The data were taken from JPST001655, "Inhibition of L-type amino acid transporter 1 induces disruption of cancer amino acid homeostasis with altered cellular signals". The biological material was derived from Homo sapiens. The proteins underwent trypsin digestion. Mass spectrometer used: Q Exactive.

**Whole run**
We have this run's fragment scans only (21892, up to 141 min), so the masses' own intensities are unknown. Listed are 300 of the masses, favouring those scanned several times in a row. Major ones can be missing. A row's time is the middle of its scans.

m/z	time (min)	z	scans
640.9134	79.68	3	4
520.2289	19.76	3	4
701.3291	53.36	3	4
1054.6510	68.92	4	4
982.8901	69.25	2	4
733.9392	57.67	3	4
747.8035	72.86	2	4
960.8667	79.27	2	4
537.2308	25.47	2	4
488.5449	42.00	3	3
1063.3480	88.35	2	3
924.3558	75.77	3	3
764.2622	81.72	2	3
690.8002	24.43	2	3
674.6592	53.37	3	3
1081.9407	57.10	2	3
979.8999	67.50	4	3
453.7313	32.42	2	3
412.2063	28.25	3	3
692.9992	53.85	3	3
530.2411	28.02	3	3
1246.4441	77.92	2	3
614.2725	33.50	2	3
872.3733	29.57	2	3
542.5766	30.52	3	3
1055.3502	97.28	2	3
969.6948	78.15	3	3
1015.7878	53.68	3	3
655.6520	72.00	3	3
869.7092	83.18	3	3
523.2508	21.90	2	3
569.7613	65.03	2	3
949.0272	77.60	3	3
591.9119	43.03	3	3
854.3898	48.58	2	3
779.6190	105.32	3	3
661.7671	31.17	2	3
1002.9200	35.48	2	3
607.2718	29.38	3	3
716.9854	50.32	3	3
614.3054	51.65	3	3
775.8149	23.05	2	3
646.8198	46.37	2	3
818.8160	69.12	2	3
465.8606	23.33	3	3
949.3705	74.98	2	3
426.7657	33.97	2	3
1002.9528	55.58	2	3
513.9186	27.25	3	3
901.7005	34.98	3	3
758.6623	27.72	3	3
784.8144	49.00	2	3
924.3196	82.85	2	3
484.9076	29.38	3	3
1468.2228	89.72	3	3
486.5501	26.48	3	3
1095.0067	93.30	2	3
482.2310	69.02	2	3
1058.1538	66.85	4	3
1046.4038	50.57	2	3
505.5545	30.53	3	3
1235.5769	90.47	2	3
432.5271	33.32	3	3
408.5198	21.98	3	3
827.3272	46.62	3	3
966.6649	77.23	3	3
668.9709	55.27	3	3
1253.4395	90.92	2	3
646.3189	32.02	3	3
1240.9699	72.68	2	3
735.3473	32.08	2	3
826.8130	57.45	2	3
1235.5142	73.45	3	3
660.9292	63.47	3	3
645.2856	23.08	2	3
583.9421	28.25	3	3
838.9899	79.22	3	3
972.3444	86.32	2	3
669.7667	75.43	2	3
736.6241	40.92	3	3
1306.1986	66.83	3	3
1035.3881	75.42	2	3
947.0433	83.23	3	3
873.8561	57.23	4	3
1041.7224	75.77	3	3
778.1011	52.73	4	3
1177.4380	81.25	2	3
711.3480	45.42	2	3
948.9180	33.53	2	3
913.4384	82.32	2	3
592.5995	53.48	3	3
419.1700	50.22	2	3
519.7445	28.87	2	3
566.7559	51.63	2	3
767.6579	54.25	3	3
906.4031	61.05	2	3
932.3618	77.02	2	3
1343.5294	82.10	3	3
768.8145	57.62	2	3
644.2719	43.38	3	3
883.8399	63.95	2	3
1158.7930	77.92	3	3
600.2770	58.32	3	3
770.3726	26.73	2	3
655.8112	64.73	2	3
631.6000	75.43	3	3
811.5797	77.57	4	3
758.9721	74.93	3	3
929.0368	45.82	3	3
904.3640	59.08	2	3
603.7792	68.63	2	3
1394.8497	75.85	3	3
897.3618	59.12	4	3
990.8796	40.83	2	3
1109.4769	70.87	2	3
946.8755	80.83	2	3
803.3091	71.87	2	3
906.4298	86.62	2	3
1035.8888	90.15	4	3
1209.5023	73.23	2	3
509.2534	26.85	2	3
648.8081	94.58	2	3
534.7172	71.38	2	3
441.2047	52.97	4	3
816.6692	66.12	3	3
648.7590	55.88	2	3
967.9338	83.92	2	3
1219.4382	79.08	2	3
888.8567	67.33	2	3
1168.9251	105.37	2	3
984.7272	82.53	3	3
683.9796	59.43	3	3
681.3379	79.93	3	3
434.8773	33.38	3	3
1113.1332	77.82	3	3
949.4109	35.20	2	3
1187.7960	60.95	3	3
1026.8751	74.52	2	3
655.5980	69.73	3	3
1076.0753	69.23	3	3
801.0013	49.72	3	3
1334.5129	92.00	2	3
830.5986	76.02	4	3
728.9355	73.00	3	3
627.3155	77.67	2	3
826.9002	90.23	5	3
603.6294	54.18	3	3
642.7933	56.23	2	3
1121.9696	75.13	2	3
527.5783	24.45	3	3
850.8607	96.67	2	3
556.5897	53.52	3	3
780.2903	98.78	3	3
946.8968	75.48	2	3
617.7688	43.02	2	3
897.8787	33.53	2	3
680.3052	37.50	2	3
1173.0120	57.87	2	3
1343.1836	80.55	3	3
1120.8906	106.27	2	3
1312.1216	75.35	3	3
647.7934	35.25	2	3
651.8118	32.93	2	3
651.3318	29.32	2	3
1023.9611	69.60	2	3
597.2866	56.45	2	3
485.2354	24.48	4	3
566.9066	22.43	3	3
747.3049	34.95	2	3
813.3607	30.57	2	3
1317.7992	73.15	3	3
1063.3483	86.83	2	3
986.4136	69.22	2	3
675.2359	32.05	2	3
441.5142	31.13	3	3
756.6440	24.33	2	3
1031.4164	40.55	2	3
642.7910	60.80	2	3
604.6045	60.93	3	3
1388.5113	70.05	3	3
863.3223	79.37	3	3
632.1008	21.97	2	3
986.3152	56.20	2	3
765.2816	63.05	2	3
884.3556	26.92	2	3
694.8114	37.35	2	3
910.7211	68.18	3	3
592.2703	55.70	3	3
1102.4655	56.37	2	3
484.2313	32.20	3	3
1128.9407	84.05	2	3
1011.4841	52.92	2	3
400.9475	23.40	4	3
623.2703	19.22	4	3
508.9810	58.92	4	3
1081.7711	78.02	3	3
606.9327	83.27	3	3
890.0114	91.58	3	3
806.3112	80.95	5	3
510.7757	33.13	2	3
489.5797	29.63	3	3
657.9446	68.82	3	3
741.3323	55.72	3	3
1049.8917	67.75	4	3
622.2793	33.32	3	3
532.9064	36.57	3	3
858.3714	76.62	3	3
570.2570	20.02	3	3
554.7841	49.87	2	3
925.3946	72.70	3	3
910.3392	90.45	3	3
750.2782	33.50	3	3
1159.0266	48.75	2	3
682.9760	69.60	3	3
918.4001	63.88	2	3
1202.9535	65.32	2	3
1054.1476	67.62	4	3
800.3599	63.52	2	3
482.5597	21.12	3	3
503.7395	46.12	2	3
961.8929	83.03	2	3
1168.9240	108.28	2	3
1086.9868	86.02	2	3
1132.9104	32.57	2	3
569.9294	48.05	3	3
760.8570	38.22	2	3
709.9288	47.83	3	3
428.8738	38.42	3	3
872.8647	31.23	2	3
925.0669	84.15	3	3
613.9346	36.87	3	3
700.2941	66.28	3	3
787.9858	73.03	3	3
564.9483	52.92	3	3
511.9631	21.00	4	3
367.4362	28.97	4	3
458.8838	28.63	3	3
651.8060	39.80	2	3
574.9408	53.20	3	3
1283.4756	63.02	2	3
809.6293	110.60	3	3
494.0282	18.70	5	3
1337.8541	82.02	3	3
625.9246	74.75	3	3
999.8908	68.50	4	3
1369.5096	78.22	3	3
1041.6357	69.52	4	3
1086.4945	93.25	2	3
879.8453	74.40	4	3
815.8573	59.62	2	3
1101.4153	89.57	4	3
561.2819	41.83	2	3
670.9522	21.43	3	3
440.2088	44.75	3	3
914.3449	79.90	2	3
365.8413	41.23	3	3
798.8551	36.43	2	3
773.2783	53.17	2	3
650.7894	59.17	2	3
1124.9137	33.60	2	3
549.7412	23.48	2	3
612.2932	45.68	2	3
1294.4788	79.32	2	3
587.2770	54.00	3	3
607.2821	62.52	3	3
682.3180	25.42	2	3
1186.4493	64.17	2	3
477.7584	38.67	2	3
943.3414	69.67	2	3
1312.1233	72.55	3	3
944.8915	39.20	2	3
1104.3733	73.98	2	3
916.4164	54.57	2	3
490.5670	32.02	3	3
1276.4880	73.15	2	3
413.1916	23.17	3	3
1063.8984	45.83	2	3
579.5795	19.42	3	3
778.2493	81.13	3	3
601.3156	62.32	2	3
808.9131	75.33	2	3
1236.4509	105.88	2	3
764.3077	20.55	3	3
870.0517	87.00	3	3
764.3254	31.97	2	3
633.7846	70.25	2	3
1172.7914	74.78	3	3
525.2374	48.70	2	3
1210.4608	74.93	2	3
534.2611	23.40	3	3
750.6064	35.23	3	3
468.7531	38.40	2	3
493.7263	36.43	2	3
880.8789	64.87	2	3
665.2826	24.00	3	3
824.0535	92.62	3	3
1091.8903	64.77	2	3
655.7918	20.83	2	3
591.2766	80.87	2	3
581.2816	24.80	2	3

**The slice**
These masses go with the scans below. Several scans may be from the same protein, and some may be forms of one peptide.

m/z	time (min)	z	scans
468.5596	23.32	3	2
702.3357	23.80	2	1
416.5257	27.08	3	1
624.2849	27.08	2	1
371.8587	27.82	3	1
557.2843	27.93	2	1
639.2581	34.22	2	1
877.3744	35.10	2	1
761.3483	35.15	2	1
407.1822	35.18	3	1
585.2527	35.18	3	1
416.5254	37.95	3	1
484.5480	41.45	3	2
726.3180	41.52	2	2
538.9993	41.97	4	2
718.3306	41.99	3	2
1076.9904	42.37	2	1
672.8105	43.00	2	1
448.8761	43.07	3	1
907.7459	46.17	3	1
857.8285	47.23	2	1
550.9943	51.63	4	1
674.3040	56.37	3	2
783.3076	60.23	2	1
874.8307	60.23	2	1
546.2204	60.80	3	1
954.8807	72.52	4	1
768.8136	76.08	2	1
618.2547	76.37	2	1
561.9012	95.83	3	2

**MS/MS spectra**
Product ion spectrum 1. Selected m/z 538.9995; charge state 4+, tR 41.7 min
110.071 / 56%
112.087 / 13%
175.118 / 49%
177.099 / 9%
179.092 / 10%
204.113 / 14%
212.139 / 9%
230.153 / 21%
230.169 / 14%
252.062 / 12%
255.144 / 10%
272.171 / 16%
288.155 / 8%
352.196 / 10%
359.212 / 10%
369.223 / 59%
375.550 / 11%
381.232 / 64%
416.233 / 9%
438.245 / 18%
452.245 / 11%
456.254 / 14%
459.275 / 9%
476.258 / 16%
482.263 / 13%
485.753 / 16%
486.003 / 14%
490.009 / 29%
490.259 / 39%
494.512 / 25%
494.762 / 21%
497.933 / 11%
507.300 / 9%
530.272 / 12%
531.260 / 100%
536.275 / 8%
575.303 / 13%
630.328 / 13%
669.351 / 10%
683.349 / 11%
Annotated peaks: 175.118 is y1 | 272.171 is y2 | 369.223 is y3 | 359.212 is b1 | 416.233 is b2 | 531.260 is b3 | 630.328 is b4 | 255.144 is y2-NH3 | 352.196 is y3-NH3 | 438.245 is y4-H3PO4 | 575.303 is y5-H3PO4 | 288.155 is y5-H3PO4++ | 110.071 is immonium H | 112.087 is immonium R-NH3 | 230.169 is intact tag
Candidate: [+229.1629]-EGDVLRRS[+79.9663]EEHS[+79.9663]PPR
Assignment confidence: 99%
From: RNA-binding protein 12B (RBM12B, Q8IXT5)

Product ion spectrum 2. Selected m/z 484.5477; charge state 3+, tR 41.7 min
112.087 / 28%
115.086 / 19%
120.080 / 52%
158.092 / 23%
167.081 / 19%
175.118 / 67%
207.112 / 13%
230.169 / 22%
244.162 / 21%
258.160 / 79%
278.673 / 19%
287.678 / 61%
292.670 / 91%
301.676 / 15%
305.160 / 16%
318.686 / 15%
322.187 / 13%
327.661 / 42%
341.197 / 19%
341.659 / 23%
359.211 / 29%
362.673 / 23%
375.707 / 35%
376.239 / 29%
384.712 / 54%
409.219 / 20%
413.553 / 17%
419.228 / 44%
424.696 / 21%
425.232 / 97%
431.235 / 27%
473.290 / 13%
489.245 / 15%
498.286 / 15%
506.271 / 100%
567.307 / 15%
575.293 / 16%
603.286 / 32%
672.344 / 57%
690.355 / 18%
Annotated peaks: 175.118 is y1 | 322.187 is y2 | 409.219 is y3 | 506.271 is y4 | 359.211 is b1 | 258.160 is b2++ | 341.659 is b3++ | 158.092 is y1-NH3 | 305.160 is y2-NH3 | 489.245 is y4-NH3 | 575.293 is y5-H3PO4 | 672.344 is y6-H3PO4 | 498.286 is b2-NH3 | 292.670 is b3-H3PO4++ | 341.197 is b4-H3PO4++ | 424.696 is b5-H3PO4++ | 112.087 is immonium R-NH3 | 120.080 is immonium F | 230.169 is intact tag
Candidate: [+229.1629]-ERS[+79.9663]PS[+79.9663]PSFR
Assignment confidence: 99%
From: Choline-phosphate cytidylyltransferase A (PCYT1A, P49585)

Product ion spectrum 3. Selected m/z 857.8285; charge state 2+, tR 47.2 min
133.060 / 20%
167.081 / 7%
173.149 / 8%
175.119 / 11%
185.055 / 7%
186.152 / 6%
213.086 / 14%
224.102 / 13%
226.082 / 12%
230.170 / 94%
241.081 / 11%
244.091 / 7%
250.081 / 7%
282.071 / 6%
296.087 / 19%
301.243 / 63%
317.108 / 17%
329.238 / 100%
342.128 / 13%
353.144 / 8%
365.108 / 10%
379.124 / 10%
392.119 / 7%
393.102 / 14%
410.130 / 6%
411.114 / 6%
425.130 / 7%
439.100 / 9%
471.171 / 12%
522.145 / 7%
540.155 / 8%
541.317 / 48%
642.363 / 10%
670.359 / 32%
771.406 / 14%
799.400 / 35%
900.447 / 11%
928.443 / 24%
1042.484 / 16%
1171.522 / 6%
Annotated peaks: 133.060 is y1 | 329.238 is b1 | 541.317 is b3 | 670.359 is b4 | 799.400 is b5 | 928.443 is b6 | 1042.484 is b7 | 1171.522 is b8 | 317.108 is y3-H3PO4 | 301.243 is a1 | 642.363 is a4 | 771.406 is a5 | 900.447 is a6 | 213.086 is int PD | 226.082 is int EN-H2O | 244.091 is int EN | 342.128 is int PDE | 471.171 is int PDEE | 230.170 is intact tag
Candidate: [+229.1629]-VPDEEENEES[+79.9663]DN
Assignment confidence: 99%
From: DNA topoisomerase 2-alpha (TOP2A, P11388)

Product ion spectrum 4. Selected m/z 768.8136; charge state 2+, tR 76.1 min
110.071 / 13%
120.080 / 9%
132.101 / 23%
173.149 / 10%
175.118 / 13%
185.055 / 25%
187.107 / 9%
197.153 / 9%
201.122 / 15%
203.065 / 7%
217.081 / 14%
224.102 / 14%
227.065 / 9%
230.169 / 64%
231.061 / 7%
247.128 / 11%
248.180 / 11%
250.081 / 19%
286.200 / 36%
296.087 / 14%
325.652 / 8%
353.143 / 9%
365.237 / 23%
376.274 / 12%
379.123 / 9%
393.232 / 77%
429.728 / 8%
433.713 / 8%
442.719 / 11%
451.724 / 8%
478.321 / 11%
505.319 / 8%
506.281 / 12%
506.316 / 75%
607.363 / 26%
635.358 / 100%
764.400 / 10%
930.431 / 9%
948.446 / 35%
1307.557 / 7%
Annotated peaks: 132.101 is y1 | 247.128 is y2 | 393.232 is b1 | 506.316 is b2 | 635.358 is b3 | 764.400 is b4 | 948.446 is b6-H3PO4 | 365.237 is a1 | 478.321 is a2 | 607.363 is a3 | 203.065 is int DD-CO | 231.061 is int DD | 230.169 is intact tag
Candidate: [+229.1629]-YLEES[+79.9663]DEDDL
Assignment confidence: 99%
From: DNA topoisomerase 2-alpha (TOP2A, P11388)

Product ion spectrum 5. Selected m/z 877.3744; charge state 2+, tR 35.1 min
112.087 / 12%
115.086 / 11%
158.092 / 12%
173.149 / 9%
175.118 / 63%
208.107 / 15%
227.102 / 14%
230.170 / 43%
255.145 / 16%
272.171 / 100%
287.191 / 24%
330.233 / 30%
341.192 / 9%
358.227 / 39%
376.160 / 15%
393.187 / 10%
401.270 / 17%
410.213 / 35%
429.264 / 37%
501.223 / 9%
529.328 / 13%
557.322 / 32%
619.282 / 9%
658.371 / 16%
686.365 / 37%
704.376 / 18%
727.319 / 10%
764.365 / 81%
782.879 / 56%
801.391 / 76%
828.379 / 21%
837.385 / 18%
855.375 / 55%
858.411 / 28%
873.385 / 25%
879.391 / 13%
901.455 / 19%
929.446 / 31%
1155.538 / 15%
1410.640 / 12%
Annotated peaks: 175.118 is y1 | 272.171 is y2 | 287.191 is b1 | 358.227 is b2 | 429.264 is b3 | 557.322 is b4 | 686.365 is b5 | 801.391 is b6 | 858.411 is b7 | 929.446 is b8 | 1155.538 is b10 | 158.092 is y1-NH3 | 255.145 is y2-NH3 | 341.192 is y3-H3PO4 | 501.223 is y4-H3PO4 | 727.319 is y6-H3PO4 | 855.375 is y8-H3PO4 | 330.233 is a2 | 401.270 is a3 | 529.328 is a4 | 658.371 is a5 | 901.455 is a8 | 828.379 is p-H3PO4++ | 227.102 is int PE | 112.087 is immonium R-NH3 | 230.170 is intact tag
Candidate: [+229.1629]-GAAQEN[+0.9840]GAPEC[+57.0215]S[+79.9663]PR
Assignment confidence: 90%
From: Protein Jade-1 (JADE1, Q6IE81)

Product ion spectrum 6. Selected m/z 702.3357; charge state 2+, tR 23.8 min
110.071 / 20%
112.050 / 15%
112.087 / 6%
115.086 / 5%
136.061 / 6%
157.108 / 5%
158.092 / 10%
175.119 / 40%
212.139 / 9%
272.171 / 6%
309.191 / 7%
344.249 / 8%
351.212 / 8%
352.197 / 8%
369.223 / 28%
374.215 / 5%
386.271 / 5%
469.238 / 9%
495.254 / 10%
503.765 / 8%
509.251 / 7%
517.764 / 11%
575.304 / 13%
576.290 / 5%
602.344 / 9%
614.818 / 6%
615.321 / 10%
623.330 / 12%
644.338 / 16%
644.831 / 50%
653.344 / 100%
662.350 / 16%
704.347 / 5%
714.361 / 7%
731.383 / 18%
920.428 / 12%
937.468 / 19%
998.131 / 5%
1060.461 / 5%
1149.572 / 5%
Compared with scan 1, this peptide measures about 749.31 Da lighter. Shared peaks include that scan's y1, y2 and y3.
Annotated peaks: 175.119 is y1 | 272.171 is y2 | 369.223 is y3 | 386.271 is b1 | 602.344 is b3 | 731.383 is b4 | 157.108 is y1-H2O | 158.092 is y1-NH3 | 351.212 is y3-H2O | 352.197 is y3-NH3 | 575.304 is y5-H3PO4 | 704.347 is y6-H3PO4 | 920.428 is y8-H3PO4 | 714.361 is b4-NH3 | 937.468 is b6-H3PO4 | 469.238 is b6-H3PO4++ | 517.764 is b7-H3PO4++ | 653.344 is p-H3PO4++ | 110.071 is immonium H | 112.087 is immonium R-NH3
Candidate: [+229.1629]-RSEEHS[+79.9663]PPR
Assignment confidence: 99%
From: RNA-binding protein 12B (RBM12B, Q8IXT5)

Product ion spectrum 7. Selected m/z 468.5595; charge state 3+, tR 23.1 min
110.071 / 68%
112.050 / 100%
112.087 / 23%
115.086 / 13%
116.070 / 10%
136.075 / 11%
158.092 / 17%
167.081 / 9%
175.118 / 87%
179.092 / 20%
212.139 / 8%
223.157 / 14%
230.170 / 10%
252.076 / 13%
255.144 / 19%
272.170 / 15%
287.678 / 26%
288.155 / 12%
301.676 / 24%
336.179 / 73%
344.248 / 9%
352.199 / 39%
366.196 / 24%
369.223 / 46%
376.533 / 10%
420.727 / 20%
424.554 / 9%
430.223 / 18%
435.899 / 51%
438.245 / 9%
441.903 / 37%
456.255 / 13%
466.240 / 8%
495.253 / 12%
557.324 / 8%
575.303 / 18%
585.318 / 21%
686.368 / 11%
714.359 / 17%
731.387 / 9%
Same neutral mass as scan 6, in a different charge state. The peaks in common include scan 6's b4, y1, y2 and y3.
Annotated peaks: 175.118 is y1 | 272.170 is y2 | 369.223 is y3 | 301.676 is b3++ | 731.387 is b4 | 366.196 is b4++ | 158.092 is y1-NH3 | 255.144 is y2-NH3 | 352.199 is y3-NH3 | 438.245 is y4-H3PO4 | 575.303 is y5-H3PO4 | 288.155 is y5-H3PO4++ | 585.318 is b3-NH3 | 714.359 is b4-NH3 | 435.899 is p-H3PO4+++ | 110.071 is immonium H | 112.087 is immonium R-NH3 | 230.170 is intact tag
Candidate: [+229.1629]-RSEEHS[+79.9663]PPR
Assignment confidence: 99%
From: RNA-binding protein 12B (RBM12B, Q8IXT5)

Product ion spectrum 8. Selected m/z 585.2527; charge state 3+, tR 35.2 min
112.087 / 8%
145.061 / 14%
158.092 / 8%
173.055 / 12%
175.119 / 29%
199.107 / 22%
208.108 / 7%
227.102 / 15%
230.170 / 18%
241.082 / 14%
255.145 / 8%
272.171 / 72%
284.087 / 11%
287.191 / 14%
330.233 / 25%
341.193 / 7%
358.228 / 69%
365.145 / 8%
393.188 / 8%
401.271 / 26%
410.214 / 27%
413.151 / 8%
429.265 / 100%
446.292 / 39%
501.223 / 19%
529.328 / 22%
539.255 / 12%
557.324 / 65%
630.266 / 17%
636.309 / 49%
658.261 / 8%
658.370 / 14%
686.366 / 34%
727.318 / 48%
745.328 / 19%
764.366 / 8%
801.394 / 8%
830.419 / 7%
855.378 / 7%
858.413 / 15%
The same neutral mass as scan 5, at another charge and at about the same time. The peaks in common include that scan's b2, b3, b4, b5, b6, b7, y1 and y2.
Annotated peaks: 175.119 is y1 | 272.171 is y2 | 413.151 is y6++ | 287.191 is b1 | 358.228 is b2 | 429.265 is b3 | 557.324 is b4 | 686.366 is b5 | 801.394 is b6 | 858.413 is b7 | 158.092 is y1-NH3 | 255.145 is y2-NH3 | 341.193 is y3-H3PO4 | 501.223 is y4-H3PO4 | 630.266 is y5-H3PO4 | 727.318 is y6-H3PO4 | 855.378 is y8-H3PO4 | 330.233 is a2 | 401.271 is a3 | 529.328 is a4 | 658.370 is a5 | 830.419 is a7 | 145.061 is int N[+0.9840]G-CO | 173.055 is int N[+0.9840]G | 199.107 is int PE-CO | 227.102 is int PE | 112.087 is immonium R-NH3 | 230.170 is intact tag
Candidate: [+229.1629]-GAAQEN[+0.9840]GAPEC[+57.0215]S[+79.9663]PR
Assignment confidence: 90%
From: Protein Jade-1 (JADE1, Q6IE81)

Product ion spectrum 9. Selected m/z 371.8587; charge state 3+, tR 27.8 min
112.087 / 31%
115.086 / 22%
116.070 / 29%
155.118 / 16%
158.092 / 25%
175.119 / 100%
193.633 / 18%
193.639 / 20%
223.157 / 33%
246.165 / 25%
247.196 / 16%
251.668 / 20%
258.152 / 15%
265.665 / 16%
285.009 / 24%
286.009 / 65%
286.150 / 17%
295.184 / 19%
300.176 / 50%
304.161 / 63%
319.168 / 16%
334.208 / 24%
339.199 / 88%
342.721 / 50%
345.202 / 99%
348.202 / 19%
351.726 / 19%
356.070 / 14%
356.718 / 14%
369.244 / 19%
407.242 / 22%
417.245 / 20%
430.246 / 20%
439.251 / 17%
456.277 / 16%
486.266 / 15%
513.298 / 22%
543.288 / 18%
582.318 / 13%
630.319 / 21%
Annotated peaks: 175.119 is y1 | 304.161 is y2 | 417.245 is y3 | 193.639 is b1++ | 265.665 is b3++ | 158.092 is y1-NH3 | 286.150 is y2-H2O | 486.266 is y4-H3PO4 | 543.288 is y5-H3PO4 | 630.319 is y6-H3PO4 | 456.277 is b2-NH3 | 513.298 is b3-NH3 | 300.176 is b4-H3PO4++ | 356.718 is b5-H3PO4++ | 339.199 is p-H3PO4+++ | 112.087 is immonium R-NH3
Candidate: [+229.1629]-RSGS[+79.9663]LER
Assignment confidence: 99%
From: RNA-binding protein 12B (RBM12B, Q8IXT5) (or a close relative)

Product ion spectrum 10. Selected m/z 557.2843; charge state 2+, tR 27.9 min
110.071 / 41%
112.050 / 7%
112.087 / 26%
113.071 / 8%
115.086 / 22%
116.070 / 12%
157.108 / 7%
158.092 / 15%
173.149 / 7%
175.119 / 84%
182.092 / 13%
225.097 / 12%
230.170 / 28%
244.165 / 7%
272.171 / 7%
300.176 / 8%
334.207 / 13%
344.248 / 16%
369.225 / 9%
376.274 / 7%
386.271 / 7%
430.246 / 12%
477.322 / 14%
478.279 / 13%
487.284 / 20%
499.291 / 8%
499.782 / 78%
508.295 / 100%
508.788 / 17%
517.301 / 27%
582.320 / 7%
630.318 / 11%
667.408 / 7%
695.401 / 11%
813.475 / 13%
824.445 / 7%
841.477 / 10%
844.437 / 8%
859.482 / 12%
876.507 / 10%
Annotated peaks: 175.119 is y1 | 386.271 is b1 | 157.108 is y1-H2O | 158.092 is y1-NH3 | 630.318 is y6-H3PO4 | 300.176 is b4-H3PO4++ | 841.477 is b6-H3PO4 | 508.295 is p-H3PO4++ | 112.087 is immonium R-NH3 | 230.170 is intact tag
Candidate: [+229.1629]-RSGS[+79.9663]LER
Assignment confidence: 50%
Other candidates: [+229.1629]-RS[+79.9663]GSLER, 45%
From: RNA-binding protein 12B (RBM12B, Q8IXT5) (or a close relative)

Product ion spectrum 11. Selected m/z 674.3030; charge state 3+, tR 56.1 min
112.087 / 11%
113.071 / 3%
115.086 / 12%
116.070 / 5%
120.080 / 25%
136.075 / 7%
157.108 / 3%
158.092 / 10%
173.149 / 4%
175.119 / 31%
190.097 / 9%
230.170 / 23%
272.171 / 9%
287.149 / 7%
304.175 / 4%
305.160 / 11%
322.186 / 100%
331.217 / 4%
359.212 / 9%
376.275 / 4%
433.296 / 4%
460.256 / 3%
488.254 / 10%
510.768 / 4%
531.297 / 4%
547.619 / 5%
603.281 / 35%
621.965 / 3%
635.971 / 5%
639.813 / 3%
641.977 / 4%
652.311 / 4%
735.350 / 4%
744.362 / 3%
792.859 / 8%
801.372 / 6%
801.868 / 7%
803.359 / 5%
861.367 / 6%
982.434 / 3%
Annotated peaks: 175.119 is y1 | 322.186 is y2 | 359.212 is b1 | 488.254 is b2 | 603.281 is b3 | 157.108 is y1-H2O | 158.092 is y1-NH3 | 304.175 is y2-H2O | 305.160 is y2-NH3 | 861.367 is y7-H3PO4 | 801.372 is b11-H3PO4++ | 331.217 is a1 | 460.256 is a2 | 112.087 is immonium R-NH3 | 120.080 is immonium F | 230.170 is intact tag | 801.868 is b11-H3PO4++ isotope
Candidate: [+229.1629]-EEDFRRPS[+79.9663]EEDFR
Assignment confidence: 99%
From: RNA-binding protein 12B (RBM12B, Q8IXT5)

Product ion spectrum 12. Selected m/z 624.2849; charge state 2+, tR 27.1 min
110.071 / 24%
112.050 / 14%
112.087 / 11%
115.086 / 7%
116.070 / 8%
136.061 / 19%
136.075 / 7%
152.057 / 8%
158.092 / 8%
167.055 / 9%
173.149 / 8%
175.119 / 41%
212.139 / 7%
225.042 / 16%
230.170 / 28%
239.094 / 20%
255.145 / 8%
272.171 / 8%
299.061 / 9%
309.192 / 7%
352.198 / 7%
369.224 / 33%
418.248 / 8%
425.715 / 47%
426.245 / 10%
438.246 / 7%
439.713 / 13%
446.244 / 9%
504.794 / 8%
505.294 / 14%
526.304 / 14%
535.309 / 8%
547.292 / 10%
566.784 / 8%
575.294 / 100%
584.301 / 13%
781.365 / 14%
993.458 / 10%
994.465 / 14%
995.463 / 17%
Against scan 7, the neutral mass is about 156.10 Da lighter. The peaks in common include that scan's y1, y2 and y3.
Annotated peaks: 175.119 is y1 | 272.171 is y2 | 369.224 is y3 | 446.244 is b2 | 158.092 is y1-NH3 | 255.145 is y2-NH3 | 352.198 is y3-NH3 | 438.246 is y4-H3PO4 | 781.365 is b5-H3PO4 | 439.713 is b6-H3PO4++ | 418.248 is a2 | 547.292 is a3 | 110.071 is immonium H | 112.087 is immonium R-NH3 | 230.170 is intact tag
Candidate: [+229.1629]-SEEHS[+79.9663]PPR
Assignment confidence: 99%
From: RNA-binding protein 12B (RBM12B, Q8IXT5)

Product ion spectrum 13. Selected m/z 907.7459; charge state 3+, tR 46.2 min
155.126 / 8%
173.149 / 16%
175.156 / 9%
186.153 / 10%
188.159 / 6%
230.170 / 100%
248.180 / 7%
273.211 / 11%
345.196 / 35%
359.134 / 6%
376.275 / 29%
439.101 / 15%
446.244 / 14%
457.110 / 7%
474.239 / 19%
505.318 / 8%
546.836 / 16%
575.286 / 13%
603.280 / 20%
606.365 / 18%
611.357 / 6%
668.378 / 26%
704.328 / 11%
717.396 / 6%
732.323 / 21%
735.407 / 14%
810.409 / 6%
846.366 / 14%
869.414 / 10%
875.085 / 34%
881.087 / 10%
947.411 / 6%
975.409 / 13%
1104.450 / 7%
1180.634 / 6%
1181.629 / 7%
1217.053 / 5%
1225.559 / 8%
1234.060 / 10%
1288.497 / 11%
Annotated peaks: 376.275 is y1 | 505.318 is y2 | 606.365 is y3 | 735.407 is y4 | 546.836 is y5++ | 611.357 is y6++ | 668.378 is y7++ | 345.196 is b1 | 474.239 is b2 | 603.280 is b3 | 732.323 is b4 | 846.366 is b5 | 975.409 is b6 | 1104.450 is b7 | 717.396 is y4-H2O | 1288.497 is b9-H3PO4 | 446.244 is a2 | 575.286 is a3 | 704.328 is a4 | 947.411 is a6 | 875.085 is p-H3PO4+++ | 230.170 is intact tag
Candidate: [+229.1629]-DEEENEES[+79.9663]DNEK[+229.1629]ETEK[+229.1629]
Assignment confidence: 99%
From: DNA topoisomerase 2-alpha (TOP2A, P11388)

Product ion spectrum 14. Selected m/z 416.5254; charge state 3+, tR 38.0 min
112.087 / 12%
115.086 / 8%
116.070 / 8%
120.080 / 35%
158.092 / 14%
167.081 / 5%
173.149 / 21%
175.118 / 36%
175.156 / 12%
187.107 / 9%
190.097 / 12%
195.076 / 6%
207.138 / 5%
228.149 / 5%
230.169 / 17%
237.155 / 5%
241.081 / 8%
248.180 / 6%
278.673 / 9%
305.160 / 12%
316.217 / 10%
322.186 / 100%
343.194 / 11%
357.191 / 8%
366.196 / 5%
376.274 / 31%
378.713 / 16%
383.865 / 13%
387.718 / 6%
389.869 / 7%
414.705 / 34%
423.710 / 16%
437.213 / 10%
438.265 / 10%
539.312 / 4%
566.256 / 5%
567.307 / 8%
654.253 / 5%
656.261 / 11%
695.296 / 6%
Annotated peaks: 175.118 is y1 | 322.186 is y2 | 437.213 is y3 | 566.256 is y4 | 695.296 is y5 | 158.092 is y1-NH3 | 305.160 is y2-NH3 | 228.149 is b2-H3PO4++ | 357.191 is b4-H3PO4++ | 414.705 is b5-H3PO4++ | 383.865 is p-H3PO4+++ | 112.087 is immonium R-NH3 | 120.080 is immonium F | 230.169 is intact tag
Candidate: [+229.1629]-S[+79.9663]REEDFR
Assignment confidence: 99%
From: RNA-binding protein 12B (RBM12B, Q8IXT5)

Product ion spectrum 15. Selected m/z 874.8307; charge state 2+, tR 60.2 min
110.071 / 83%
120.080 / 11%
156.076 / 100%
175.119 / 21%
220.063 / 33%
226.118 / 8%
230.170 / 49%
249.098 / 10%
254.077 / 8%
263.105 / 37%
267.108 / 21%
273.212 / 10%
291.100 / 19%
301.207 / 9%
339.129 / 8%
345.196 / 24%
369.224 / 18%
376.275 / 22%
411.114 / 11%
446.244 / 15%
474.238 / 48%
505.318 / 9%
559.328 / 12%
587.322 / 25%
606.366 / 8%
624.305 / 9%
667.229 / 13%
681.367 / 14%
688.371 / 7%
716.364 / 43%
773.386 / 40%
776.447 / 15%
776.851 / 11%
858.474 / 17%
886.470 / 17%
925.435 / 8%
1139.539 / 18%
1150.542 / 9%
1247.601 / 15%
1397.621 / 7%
Annotated peaks: 156.076 is y1 | 345.196 is b1 | 474.238 is b2 | 587.322 is b3 | 716.364 is b4 | 773.386 is b5 | 886.470 is b6 | 267.108 is y2-H2O | 446.244 is a2 | 559.328 is a3 | 688.371 is a4 | 858.474 is a6 | 110.071 is immonium H | 230.170 is intact tag
Candidate: [+229.1629]-DEIEGLS[+79.9663]S[+79.9663]DEEH
Assignment confidence: 99%
From: Alpha- and gamma-adaptin-binding protein p34 (AAGAB, Q6PD74)

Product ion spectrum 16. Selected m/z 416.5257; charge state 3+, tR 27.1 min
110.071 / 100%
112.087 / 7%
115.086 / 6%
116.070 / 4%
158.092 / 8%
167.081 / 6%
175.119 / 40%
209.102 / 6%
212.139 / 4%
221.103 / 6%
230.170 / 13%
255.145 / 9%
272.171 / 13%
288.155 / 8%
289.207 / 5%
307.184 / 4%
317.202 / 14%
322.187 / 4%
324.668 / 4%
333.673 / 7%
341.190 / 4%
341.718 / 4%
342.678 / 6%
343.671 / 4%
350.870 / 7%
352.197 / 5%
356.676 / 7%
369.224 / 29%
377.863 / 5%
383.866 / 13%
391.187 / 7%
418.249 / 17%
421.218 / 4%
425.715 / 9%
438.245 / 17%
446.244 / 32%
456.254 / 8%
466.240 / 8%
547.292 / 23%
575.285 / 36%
The same neutral mass as scan 12, at another charge and at about the same time. Shared peaks include scan 12's b2, y1, y2 and y3.
Annotated peaks: 175.119 is y1 | 272.171 is y2 | 369.224 is y3 | 317.202 is b1 | 446.244 is b2 | 575.285 is b3 | 356.676 is b4++ | 158.092 is y1-NH3 | 255.145 is y2-NH3 | 352.197 is y3-NH3 | 438.245 is y4-H3PO4 | 288.155 is y5-H3PO4++ | 391.187 is b5-H3PO4++ | 289.207 is a1 | 418.249 is a2 | 547.292 is a3 | 383.866 is p-H3PO4+++ | 110.071 is immonium H | 112.087 is immonium R-NH3 | 230.170 is intact tag
Candidate: [+229.1629]-SEEHS[+79.9663]PPR
Assignment confidence: 99%
From: RNA-binding protein 12B (RBM12B, Q8IXT5)

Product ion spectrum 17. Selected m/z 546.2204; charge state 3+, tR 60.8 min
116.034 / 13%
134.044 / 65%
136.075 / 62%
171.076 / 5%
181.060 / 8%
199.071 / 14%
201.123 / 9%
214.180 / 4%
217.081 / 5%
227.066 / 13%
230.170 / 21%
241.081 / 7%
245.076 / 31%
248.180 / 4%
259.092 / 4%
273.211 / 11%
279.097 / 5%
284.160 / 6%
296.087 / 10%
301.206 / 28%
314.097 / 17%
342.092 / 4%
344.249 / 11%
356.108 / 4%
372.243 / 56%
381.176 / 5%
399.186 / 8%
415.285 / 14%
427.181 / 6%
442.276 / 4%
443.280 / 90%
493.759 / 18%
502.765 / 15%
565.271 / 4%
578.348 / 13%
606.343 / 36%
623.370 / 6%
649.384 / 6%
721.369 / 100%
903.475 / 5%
Annotated peaks: 134.044 is y1 | 301.206 is b1 | 372.243 is b2 | 443.280 is b3 | 606.343 is b4 | 721.369 is b5 | 116.034 is y1-H2O | 245.076 is y2-H2O | 903.475 is b7-H3PO4 | 273.211 is a1 | 344.249 is a2 | 415.285 is a3 | 578.348 is a4 | 241.081 is int EE-H2O | 259.092 is int EE | 279.097 is int YD | 136.075 is immonium Y | 230.170 is intact tag
Candidate: [+229.1629]-AAAYDIS[+79.9663]EDEED
Assignment confidence: 99%
From: Choline-phosphate cytidylyltransferase A (PCYT1A, P49585)

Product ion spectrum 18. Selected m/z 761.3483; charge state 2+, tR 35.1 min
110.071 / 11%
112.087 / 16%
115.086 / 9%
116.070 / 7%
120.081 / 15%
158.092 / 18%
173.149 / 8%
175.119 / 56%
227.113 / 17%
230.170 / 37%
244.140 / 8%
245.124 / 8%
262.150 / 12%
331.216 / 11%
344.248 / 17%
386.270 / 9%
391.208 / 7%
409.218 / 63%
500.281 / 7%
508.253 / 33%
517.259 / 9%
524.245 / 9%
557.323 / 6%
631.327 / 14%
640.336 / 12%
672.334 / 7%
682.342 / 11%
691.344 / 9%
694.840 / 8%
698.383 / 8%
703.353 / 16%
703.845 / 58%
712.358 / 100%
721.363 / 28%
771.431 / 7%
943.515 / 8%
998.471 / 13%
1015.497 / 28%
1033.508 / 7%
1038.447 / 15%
Annotated peaks: 175.119 is y1 | 262.150 is y2 | 409.218 is y3 | 524.245 is y4 | 386.270 is b1 | 158.092 is y1-NH3 | 244.140 is y2-H2O | 245.124 is y2-NH3 | 391.208 is y3-H2O | 1038.447 is y9-H3PO4 | 557.323 is b3-NH3 | 771.431 is b5-H3PO4 | 1015.497 is b7-H3PO4 | 508.253 is b7-H3PO4++ | 712.358 is p-H3PO4++ | 112.087 is immonium R-NH3 | 120.081 is immonium F | 230.170 is intact tag
Candidate: [+229.1629]-RSTQS[+79.9663]EDFSR
Assignment confidence: 70%
Other candidates: [+229.1629]-RS[+79.9663]TQSEDFSR, 20%; [+229.1629]-RST[+79.9663]QSEDFSR, 10%
From: Isoform 2 of Ras GTPase-activating protein nGAP (RASAL2, Q9UJF2-2) (or a close relative)

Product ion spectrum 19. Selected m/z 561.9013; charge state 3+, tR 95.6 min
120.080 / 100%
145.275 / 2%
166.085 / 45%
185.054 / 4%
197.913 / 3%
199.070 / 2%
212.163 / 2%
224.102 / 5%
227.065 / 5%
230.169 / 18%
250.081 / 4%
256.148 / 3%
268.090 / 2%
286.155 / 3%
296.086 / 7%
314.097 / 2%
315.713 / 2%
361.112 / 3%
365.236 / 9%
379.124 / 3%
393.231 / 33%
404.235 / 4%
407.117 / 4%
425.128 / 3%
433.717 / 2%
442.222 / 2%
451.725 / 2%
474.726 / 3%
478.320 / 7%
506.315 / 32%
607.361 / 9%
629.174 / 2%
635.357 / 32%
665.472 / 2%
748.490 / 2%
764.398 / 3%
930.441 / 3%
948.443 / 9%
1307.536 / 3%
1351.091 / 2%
Compared with scan 4, the neutral mass is about 147.07 Da heavier. Recurring here: scan 4's b1, b2, b3 and b4.
Annotated peaks: 166.085 is y1 | 393.231 is b1 | 506.315 is b2 | 635.357 is b3 | 764.398 is b4 | 948.443 is b6-H3PO4 | 1307.536 is b9-H3PO4 | 365.236 is a1 | 478.320 is a2 | 607.361 is a3 | 120.080 is immonium F | 230.169 is intact tag
Candidate: [+229.1629]-YLEES[+79.9663]DEDDLF
Assignment confidence: 99%
From: DNA topoisomerase 2-alpha (TOP2A, P11388)

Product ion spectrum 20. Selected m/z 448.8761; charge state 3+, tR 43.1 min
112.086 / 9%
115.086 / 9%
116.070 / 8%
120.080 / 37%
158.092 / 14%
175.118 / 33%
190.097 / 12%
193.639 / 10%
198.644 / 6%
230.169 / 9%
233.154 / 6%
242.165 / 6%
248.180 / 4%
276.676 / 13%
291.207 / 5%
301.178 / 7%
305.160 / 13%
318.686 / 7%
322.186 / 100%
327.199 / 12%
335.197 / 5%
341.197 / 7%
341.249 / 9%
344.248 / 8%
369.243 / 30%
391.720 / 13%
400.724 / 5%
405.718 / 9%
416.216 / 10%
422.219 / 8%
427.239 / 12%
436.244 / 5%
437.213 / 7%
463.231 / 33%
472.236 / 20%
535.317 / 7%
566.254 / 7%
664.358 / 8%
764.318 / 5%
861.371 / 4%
Annotated peaks: 175.118 is y1 | 322.186 is y2 | 437.213 is y3 | 566.254 is y4 | 193.639 is b1++ | 242.165 is b2++ | 158.092 is y1-NH3 | 305.160 is y2-NH3 | 764.318 is y6-H3PO4 | 861.371 is y7-H3PO4 | 276.676 is b3-H3PO4++ | 341.197 is b4-H3PO4++ | 405.718 is b5-H3PO4++ | 463.231 is b6-H3PO4++ | 416.216 is p-H3PO4+++ | 112.086 is immonium R-NH3 | 120.080 is immonium F | 230.169 is intact tag
Candidate: [+229.1629]-RPS[+79.9663]EEDFR
Assignment confidence: 99%
From: RNA-binding protein 12B (RBM12B, Q8IXT5)

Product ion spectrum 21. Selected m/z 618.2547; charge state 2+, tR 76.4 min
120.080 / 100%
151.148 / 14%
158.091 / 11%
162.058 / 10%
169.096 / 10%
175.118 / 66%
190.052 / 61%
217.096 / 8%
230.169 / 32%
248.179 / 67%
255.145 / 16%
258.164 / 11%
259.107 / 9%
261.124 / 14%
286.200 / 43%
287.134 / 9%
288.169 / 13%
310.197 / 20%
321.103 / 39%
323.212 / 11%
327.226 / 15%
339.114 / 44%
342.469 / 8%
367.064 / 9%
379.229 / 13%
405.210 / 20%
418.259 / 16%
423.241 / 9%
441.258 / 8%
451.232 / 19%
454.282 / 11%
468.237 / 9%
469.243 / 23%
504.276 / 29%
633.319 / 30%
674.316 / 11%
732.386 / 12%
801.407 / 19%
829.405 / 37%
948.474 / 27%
Annotated peaks: 175.118 is y1 | 504.276 is y4 | 633.319 is y5 | 732.386 is y6 | 190.052 is b1 | 158.091 is y1-NH3 | 287.134 is y2-NH3 | 801.407 is y7-H3PO4 | 948.474 is y8-H3PO4 | 162.058 is a1 | 120.080 is immonium F
Candidate: [+42.0106]-M[+15.9949]FS[+79.9663]VESLER
Assignment confidence: 99%
From: Protein Hook homolog 3 (HOOK3, Q86VS8)

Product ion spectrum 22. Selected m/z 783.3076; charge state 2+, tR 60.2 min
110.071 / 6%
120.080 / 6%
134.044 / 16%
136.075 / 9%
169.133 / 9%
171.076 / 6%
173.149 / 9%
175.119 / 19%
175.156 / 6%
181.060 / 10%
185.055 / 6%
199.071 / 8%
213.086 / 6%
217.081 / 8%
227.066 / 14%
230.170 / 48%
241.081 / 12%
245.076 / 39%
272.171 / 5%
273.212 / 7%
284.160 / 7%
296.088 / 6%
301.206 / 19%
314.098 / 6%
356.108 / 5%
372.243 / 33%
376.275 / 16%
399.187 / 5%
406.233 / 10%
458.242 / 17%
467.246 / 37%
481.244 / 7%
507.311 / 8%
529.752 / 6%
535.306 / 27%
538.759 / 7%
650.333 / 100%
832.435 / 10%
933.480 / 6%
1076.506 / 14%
Relative to scan 17, the neutral mass is about 71.04 Da lighter. Recurring here: scan 17's b1, b2 and y1. Moved by the same mass: scan 17's b4 to 535.306 (b3 here), b5 to 650.333 (b4 here).
Annotated peaks: 134.044 is y1 | 301.206 is b1 | 372.243 is b2 | 535.306 is b3 | 650.333 is b4 | 245.076 is y2-H2O | 832.435 is b6-H3PO4 | 1076.506 is b8-H3PO4 | 273.212 is a1 | 507.311 is a3 | 136.075 is immonium Y | 230.170 is intact tag
Candidate: [+229.1629]-AAYDIS[+79.9663]EDEED
Assignment confidence: 99%
From: Choline-phosphate cytidylyltransferase A (PCYT1A, P49585)

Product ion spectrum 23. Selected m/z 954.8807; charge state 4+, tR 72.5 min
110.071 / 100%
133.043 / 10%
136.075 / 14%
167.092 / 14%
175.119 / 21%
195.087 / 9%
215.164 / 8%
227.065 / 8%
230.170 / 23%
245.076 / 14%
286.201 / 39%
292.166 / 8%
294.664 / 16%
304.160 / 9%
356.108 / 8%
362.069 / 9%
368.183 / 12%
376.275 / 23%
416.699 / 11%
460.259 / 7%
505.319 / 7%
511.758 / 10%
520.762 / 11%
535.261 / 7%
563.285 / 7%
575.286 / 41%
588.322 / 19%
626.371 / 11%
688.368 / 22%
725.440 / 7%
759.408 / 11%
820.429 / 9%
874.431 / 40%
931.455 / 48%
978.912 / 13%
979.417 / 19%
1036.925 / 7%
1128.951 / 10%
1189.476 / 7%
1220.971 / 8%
Annotated peaks: 175.119 is y1 | 304.160 is y2 | 588.322 is y4 | 294.664 is y4++ | 416.699 is y6++ | 978.912 is y15++ | 460.259 is b2 | 575.286 is b3 | 688.368 is b4 | 759.408 is b5 | 874.431 is b6 | 931.455 is b7 | 167.092 is int GH-CO | 195.087 is int GH | 227.065 is int ED-H2O | 245.076 is int ED | 110.071 is immonium H | 133.043 is immonium C(cam) | 136.075 is immonium Y | 230.170 is intact tag | 979.417 is y15++ isotope
Candidate: [+229.1629]-TEDLADGHLS[+79.9663]DS[+79.9663]DDYSELC[+57.0215]VEEDEDQRER
Assignment confidence: 80%
Other candidates: something else, 20%
From: Zinc finger protein 839 (ZNF839, A8K0R7), if the peptide is right

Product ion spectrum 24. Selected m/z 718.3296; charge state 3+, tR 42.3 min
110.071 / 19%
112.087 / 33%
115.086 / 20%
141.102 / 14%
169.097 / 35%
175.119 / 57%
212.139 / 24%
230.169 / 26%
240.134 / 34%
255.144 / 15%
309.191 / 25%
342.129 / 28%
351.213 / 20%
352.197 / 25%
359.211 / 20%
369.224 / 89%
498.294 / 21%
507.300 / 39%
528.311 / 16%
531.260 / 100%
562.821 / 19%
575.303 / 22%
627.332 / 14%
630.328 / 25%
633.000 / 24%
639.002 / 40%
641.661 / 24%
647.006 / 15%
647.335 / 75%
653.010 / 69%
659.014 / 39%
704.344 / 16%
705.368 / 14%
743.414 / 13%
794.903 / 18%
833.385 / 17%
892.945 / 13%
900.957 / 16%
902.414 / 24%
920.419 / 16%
Same neutral mass as scan 1, in a different charge state. Shared peaks include that scan's b1, b3, b4, y1 and y3.
Annotated peaks: 175.119 is y1 | 369.224 is y3 | 359.211 is b1 | 531.260 is b3 | 630.328 is b4 | 743.414 is b5 | 528.311 is b7++ | 255.144 is y2-NH3 | 351.213 is y3-H2O | 352.197 is y3-NH3 | 575.303 is y5-H3PO4 | 704.344 is y6-H3PO4 | 833.385 is y7-H3PO4 | 562.821 is b8-H3PO4++ | 110.071 is immonium H | 112.087 is immonium R-NH3 | 230.169 is intact tag
Candidate: [+229.1629]-EGDVLRRS[+79.9663]EEHS[+79.9663]PPR
Assignment confidence: 99%
From: RNA-binding protein 12B (RBM12B, Q8IXT5)

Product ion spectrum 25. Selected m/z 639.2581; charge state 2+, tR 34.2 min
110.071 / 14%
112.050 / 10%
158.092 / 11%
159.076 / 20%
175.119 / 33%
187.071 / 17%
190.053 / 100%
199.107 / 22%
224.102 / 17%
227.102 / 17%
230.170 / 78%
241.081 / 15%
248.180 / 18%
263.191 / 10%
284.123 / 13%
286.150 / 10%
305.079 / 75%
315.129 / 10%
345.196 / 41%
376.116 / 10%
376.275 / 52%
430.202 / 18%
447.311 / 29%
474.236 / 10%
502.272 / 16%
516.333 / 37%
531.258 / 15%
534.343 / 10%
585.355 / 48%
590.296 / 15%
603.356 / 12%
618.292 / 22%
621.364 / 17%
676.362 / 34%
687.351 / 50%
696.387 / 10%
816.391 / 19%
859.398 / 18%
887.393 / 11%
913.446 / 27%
Annotated peaks: 376.275 is y1 | 447.311 is y2 | 190.053 is b1 | 305.079 is b2 | 376.116 is b3 | 516.333 is y3-H3PO4 | 676.362 is y4-H3PO4 | 241.081 is b2-CH4SO | 315.129 is int DAQ | 230.170 is intact tag
Candidate: [+42.0106]-M[+15.9949]DAQC[+57.0215]S[+79.9663]AK[+229.1629]
Assignment confidence: 99%
From: Choline-phosphate cytidylyltransferase A (PCYT1A, P49585)

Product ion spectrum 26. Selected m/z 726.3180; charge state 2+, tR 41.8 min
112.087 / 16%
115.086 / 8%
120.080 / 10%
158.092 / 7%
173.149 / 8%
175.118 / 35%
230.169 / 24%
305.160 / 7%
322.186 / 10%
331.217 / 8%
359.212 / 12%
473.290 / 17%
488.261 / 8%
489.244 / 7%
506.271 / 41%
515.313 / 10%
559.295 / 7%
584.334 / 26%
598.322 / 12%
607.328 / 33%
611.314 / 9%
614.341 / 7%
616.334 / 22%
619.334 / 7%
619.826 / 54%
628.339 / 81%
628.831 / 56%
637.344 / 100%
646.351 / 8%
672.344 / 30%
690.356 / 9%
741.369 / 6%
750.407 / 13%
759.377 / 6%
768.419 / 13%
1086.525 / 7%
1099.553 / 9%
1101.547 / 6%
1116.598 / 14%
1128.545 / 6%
Same neutral mass as scan 2, at another charge and at about the same time. Recurring here: that scan's b1, y1, y2 and y4.
Annotated peaks: 175.118 is y1 | 322.186 is y2 | 506.271 is y4 | 359.212 is b1 | 515.313 is b2 | 158.092 is y1-NH3 | 305.160 is y2-NH3 | 488.261 is y4-H2O | 489.244 is y4-NH3 | 672.344 is y6-H3PO4 | 584.334 is b3-H3PO4 | 331.217 is a1 | 112.087 is immonium R-NH3 | 120.080 is immonium F | 230.169 is intact tag
Candidate: [+229.1629]-ERS[+79.9663]PS[+79.9663]PSFR
Assignment confidence: 98%
From: Choline-phosphate cytidylyltransferase A (PCYT1A, P49585)

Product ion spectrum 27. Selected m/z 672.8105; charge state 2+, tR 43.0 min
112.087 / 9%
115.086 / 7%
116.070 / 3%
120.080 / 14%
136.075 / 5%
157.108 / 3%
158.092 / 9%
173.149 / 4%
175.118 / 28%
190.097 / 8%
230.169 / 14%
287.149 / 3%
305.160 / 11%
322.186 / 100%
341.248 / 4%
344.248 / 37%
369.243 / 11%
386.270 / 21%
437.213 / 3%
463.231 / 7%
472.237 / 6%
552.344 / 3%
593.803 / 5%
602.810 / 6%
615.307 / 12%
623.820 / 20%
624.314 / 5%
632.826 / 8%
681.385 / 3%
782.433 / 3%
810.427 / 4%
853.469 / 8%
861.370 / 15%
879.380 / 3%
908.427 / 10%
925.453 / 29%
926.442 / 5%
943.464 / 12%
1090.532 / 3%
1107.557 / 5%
Same neutral mass as scan 20, in a different charge state and at about the same time. Recurring here: that scan's y1, y2 and y3.
Annotated peaks: 175.118 is y1 | 322.186 is y2 | 437.213 is y3 | 386.270 is b1 | 157.108 is y1-H2O | 158.092 is y1-NH3 | 305.160 is y2-NH3 | 861.370 is y7-H3PO4 | 552.344 is b3-H3PO4 | 681.385 is b4-H3PO4 | 810.427 is b5-H3PO4 | 925.453 is b6-H3PO4 | 463.231 is b6-H3PO4++ | 623.820 is p-H3PO4++ | 112.087 is immonium R-NH3 | 120.080 is immonium F | 230.169 is intact tag
Candidate: [+229.1629]-RPS[+79.9663]EEDFR
Assignment confidence: 99%
From: RNA-binding protein 12B (RBM12B, Q8IXT5)

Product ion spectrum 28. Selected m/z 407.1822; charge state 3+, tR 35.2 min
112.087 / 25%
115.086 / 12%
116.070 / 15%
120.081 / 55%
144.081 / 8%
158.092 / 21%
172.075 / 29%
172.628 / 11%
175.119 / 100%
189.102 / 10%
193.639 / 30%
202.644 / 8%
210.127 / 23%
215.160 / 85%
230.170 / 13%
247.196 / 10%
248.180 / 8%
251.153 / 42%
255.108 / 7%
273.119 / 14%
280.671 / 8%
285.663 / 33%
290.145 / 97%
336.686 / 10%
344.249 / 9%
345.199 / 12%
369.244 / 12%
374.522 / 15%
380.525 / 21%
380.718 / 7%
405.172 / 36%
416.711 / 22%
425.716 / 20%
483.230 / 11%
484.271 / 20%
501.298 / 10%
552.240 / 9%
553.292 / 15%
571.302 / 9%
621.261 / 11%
Annotated peaks: 175.119 is y1 | 290.145 is y2 | 405.172 is y3 | 552.240 is y4 | 193.639 is b1++ | 501.298 is b2 | 251.153 is b2++ | 158.092 is y1-NH3 | 273.119 is y2-NH3 | 621.261 is y5-H3PO4 | 484.271 is b2-NH3 | 285.663 is b3-H3PO4++ | 416.711 is b5-H3PO4++ | 374.522 is p-H3PO4+++ | 112.087 is immonium R-NH3 | 120.081 is immonium F | 230.170 is intact tag
Candidate: [+229.1629]-RDS[+79.9663]FDDR
Assignment confidence: 99%
From: Matrin-3 (MATR3, P43243)

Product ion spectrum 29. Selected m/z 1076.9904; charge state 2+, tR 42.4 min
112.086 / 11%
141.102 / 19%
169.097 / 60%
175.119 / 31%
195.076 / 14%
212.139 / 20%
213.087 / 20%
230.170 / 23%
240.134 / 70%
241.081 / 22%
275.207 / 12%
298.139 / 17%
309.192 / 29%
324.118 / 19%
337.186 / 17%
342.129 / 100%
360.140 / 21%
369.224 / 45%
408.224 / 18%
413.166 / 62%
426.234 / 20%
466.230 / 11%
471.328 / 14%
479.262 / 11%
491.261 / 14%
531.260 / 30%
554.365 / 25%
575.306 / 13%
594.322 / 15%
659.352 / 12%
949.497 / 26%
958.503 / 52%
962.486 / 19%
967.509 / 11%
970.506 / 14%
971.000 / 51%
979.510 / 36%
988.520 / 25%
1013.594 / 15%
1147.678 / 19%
Same neutral mass as scan 24, in a different charge state and at about the same time. The peaks in common include that scan's b3, y1 and y3.
Annotated peaks: 175.119 is y1 | 369.224 is y3 | 531.260 is b3 | 575.306 is y5-H3PO4 | 112.086 is immonium R-NH3 | 230.170 is intact tag
Candidate: [+229.1629]-EGDVLRRS[+79.9663]EEHS[+79.9663]PPR
Assignment confidence: 90%
From: RNA-binding protein 12B (RBM12B, Q8IXT5)

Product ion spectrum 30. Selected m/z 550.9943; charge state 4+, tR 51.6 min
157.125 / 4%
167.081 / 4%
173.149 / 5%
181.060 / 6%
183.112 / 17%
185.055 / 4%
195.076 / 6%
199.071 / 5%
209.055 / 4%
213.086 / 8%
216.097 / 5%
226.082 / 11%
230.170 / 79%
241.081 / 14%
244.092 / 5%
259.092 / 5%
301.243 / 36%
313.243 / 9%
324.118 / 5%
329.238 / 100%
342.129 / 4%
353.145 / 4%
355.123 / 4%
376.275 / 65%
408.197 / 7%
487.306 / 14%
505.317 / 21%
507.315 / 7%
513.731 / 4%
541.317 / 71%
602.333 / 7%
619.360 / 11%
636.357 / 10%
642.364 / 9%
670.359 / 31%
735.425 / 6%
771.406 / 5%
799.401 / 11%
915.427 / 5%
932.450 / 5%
Relative to scan 3, the neutral mass is about 486.31 Da heavier. Shared peaks include scan 3's b1, b3, b4 and b5. Shifted by that mass: that scan's y1 to 619.360 (y3 here).
Annotated peaks: 376.275 is y1 | 505.317 is y2 | 619.360 is y3 | 329.238 is b1 | 541.317 is b3 | 670.359 is b4 | 799.401 is b5 | 487.306 is y2-H2O | 602.333 is y3-NH3 | 932.450 is y6-H3PO4 | 301.243 is a1 | 642.364 is a4 | 771.406 is a5 | 213.086 is int PD | 216.097 is int EN-CO | 226.082 is int EN-H2O | 241.081 is int EE-H2O | 244.092 is int EN | 259.092 is int EE | 324.118 is int PDE-H2O | 342.129 is int PDE | 230.170 is intact tag
Candidate: [+229.1629]-VPDEEENEES[+79.9663]DNEK[+229.1629]
Assignment confidence: 99%
From: DNA topoisomerase 2-alpha (TOP2A, P11388)

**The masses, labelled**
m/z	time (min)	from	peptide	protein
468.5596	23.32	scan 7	[+229.1629]-RSEEHS[+79.9663]PPR	RBM12B
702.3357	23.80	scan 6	[+229.1629]-RSEEHS[+79.9663]PPR	RBM12B
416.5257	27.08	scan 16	[+229.1629]-SEEHS[+79.9663]PPR	RBM12B
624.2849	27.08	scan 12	[+229.1629]-SEEHS[+79.9663]PPR	RBM12B
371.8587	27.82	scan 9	[+229.1629]-RSGS[+79.9663]LER	RBM12B (or a close relative)
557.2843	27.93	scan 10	[+229.1629]-RSGS[+79.9663]LER (site uncertain)	RBM12B (or a close relative)
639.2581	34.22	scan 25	[+42.0106]-M[+15.9949]DAQC[+57.0215]S[+79.9663]AK[+229.1629]	PCYT1A
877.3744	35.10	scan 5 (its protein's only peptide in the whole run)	[+229.1629]-GAAQEN[+0.9840]GAPEC[+57.0215]S[+79.9663]PR	JADE1 (rests on one peptide)
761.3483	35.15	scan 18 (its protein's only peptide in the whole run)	[+229.1629]-RSTQS[+79.9663]EDFSR (site uncertain)	RASAL2 (or a close relative) (rests on one peptide)
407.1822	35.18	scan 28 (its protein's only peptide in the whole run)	[+229.1629]-RDS[+79.9663]FDDR	MATR3 (rests on one peptide)
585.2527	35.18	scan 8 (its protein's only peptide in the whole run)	[+229.1629]-GAAQEN[+0.9840]GAPEC[+57.0215]S[+79.9663]PR	JADE1 (rests on one peptide)
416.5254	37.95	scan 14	[+229.1629]-S[+79.9663]REEDFR	RBM12B
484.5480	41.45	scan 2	[+229.1629]-ERS[+79.9663]PS[+79.9663]PSFR	PCYT1A
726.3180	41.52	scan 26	[+229.1629]-ERS[+79.9663]PS[+79.9663]PSFR	PCYT1A
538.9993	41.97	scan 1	[+229.1629]-EGDVLRRS[+79.9663]EEHS[+79.9663]PPR	RBM12B
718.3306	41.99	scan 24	[+229.1629]-EGDVLRRS[+79.9663]EEHS[+79.9663]PPR	RBM12B
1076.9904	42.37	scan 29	[+229.1629]-EGDVLRRS[+79.9663]EEHS[+79.9663]PPR	RBM12B
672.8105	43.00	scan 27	[+229.1629]-RPS[+79.9663]EEDFR	RBM12B
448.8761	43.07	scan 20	[+229.1629]-RPS[+79.9663]EEDFR	RBM12B
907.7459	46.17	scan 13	[+229.1629]-DEEENEES[+79.9663]DNEK[+229.1629]ETEK[+229.1629]	TOP2A
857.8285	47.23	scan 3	[+229.1629]-VPDEEENEES[+79.9663]DN	TOP2A
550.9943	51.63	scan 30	[+229.1629]-VPDEEENEES[+79.9663]DNEK[+229.1629]	TOP2A
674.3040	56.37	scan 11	[+229.1629]-EEDFRRPS[+79.9663]EEDFR	RBM12B
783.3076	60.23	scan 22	[+229.1629]-AAYDIS[+79.9663]EDEED	PCYT1A
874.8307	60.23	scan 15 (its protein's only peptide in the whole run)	[+229.1629]-DEIEGLS[+79.9663]S[+79.9663]DEEH	AAGAB (rests on one peptide)
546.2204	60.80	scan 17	[+229.1629]-AAAYDIS[+79.9663]EDEED	PCYT1A
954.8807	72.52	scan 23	[+229.1629]-TEDLADGHLS[+79.9663]DS[+79.9663]DDYSELC[+57.0215]VEEDEDQRER (uncertain)	ZNF839, if the peptide is right
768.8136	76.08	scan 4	[+229.1629]-YLEES[+79.9663]DEDDL	TOP2A
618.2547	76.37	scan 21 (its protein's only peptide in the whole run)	[+42.0106]-M[+15.9949]FS[+79.9663]VESLER	HOOK3 (rests on one peptide)
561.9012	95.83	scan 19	[+229.1629]-YLEES[+79.9663]DEDDLF	TOP2A

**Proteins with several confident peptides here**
- Scans 1, 6, 7, 9, 10, 11, 12, 14, 16, 20, 24, 27 and 29: 7 peptides of RNA-binding protein 12B (RBM12B, Q8IXT5). These scans cover residues 243-257, 374-380, 584-596 and 798-804 of its 1001 residues. 1 of the peptides could also come from a close relative.
- Scans 2, 17, 22, 25 and 26: 4 peptides of Choline-phosphate cytidylyltransferase A (PCYT1A, P49585). These scans cover residues 1-8, 327-335 and 356-367 of its 367 residues.
- Scans 3, 4, 13, 19 and 30: 5 peptides of DNA topoisomerase 2-alpha (TOP2A, P11388). These scans cover residues 1097-1114 and 1521-1531 of its 1531 residues.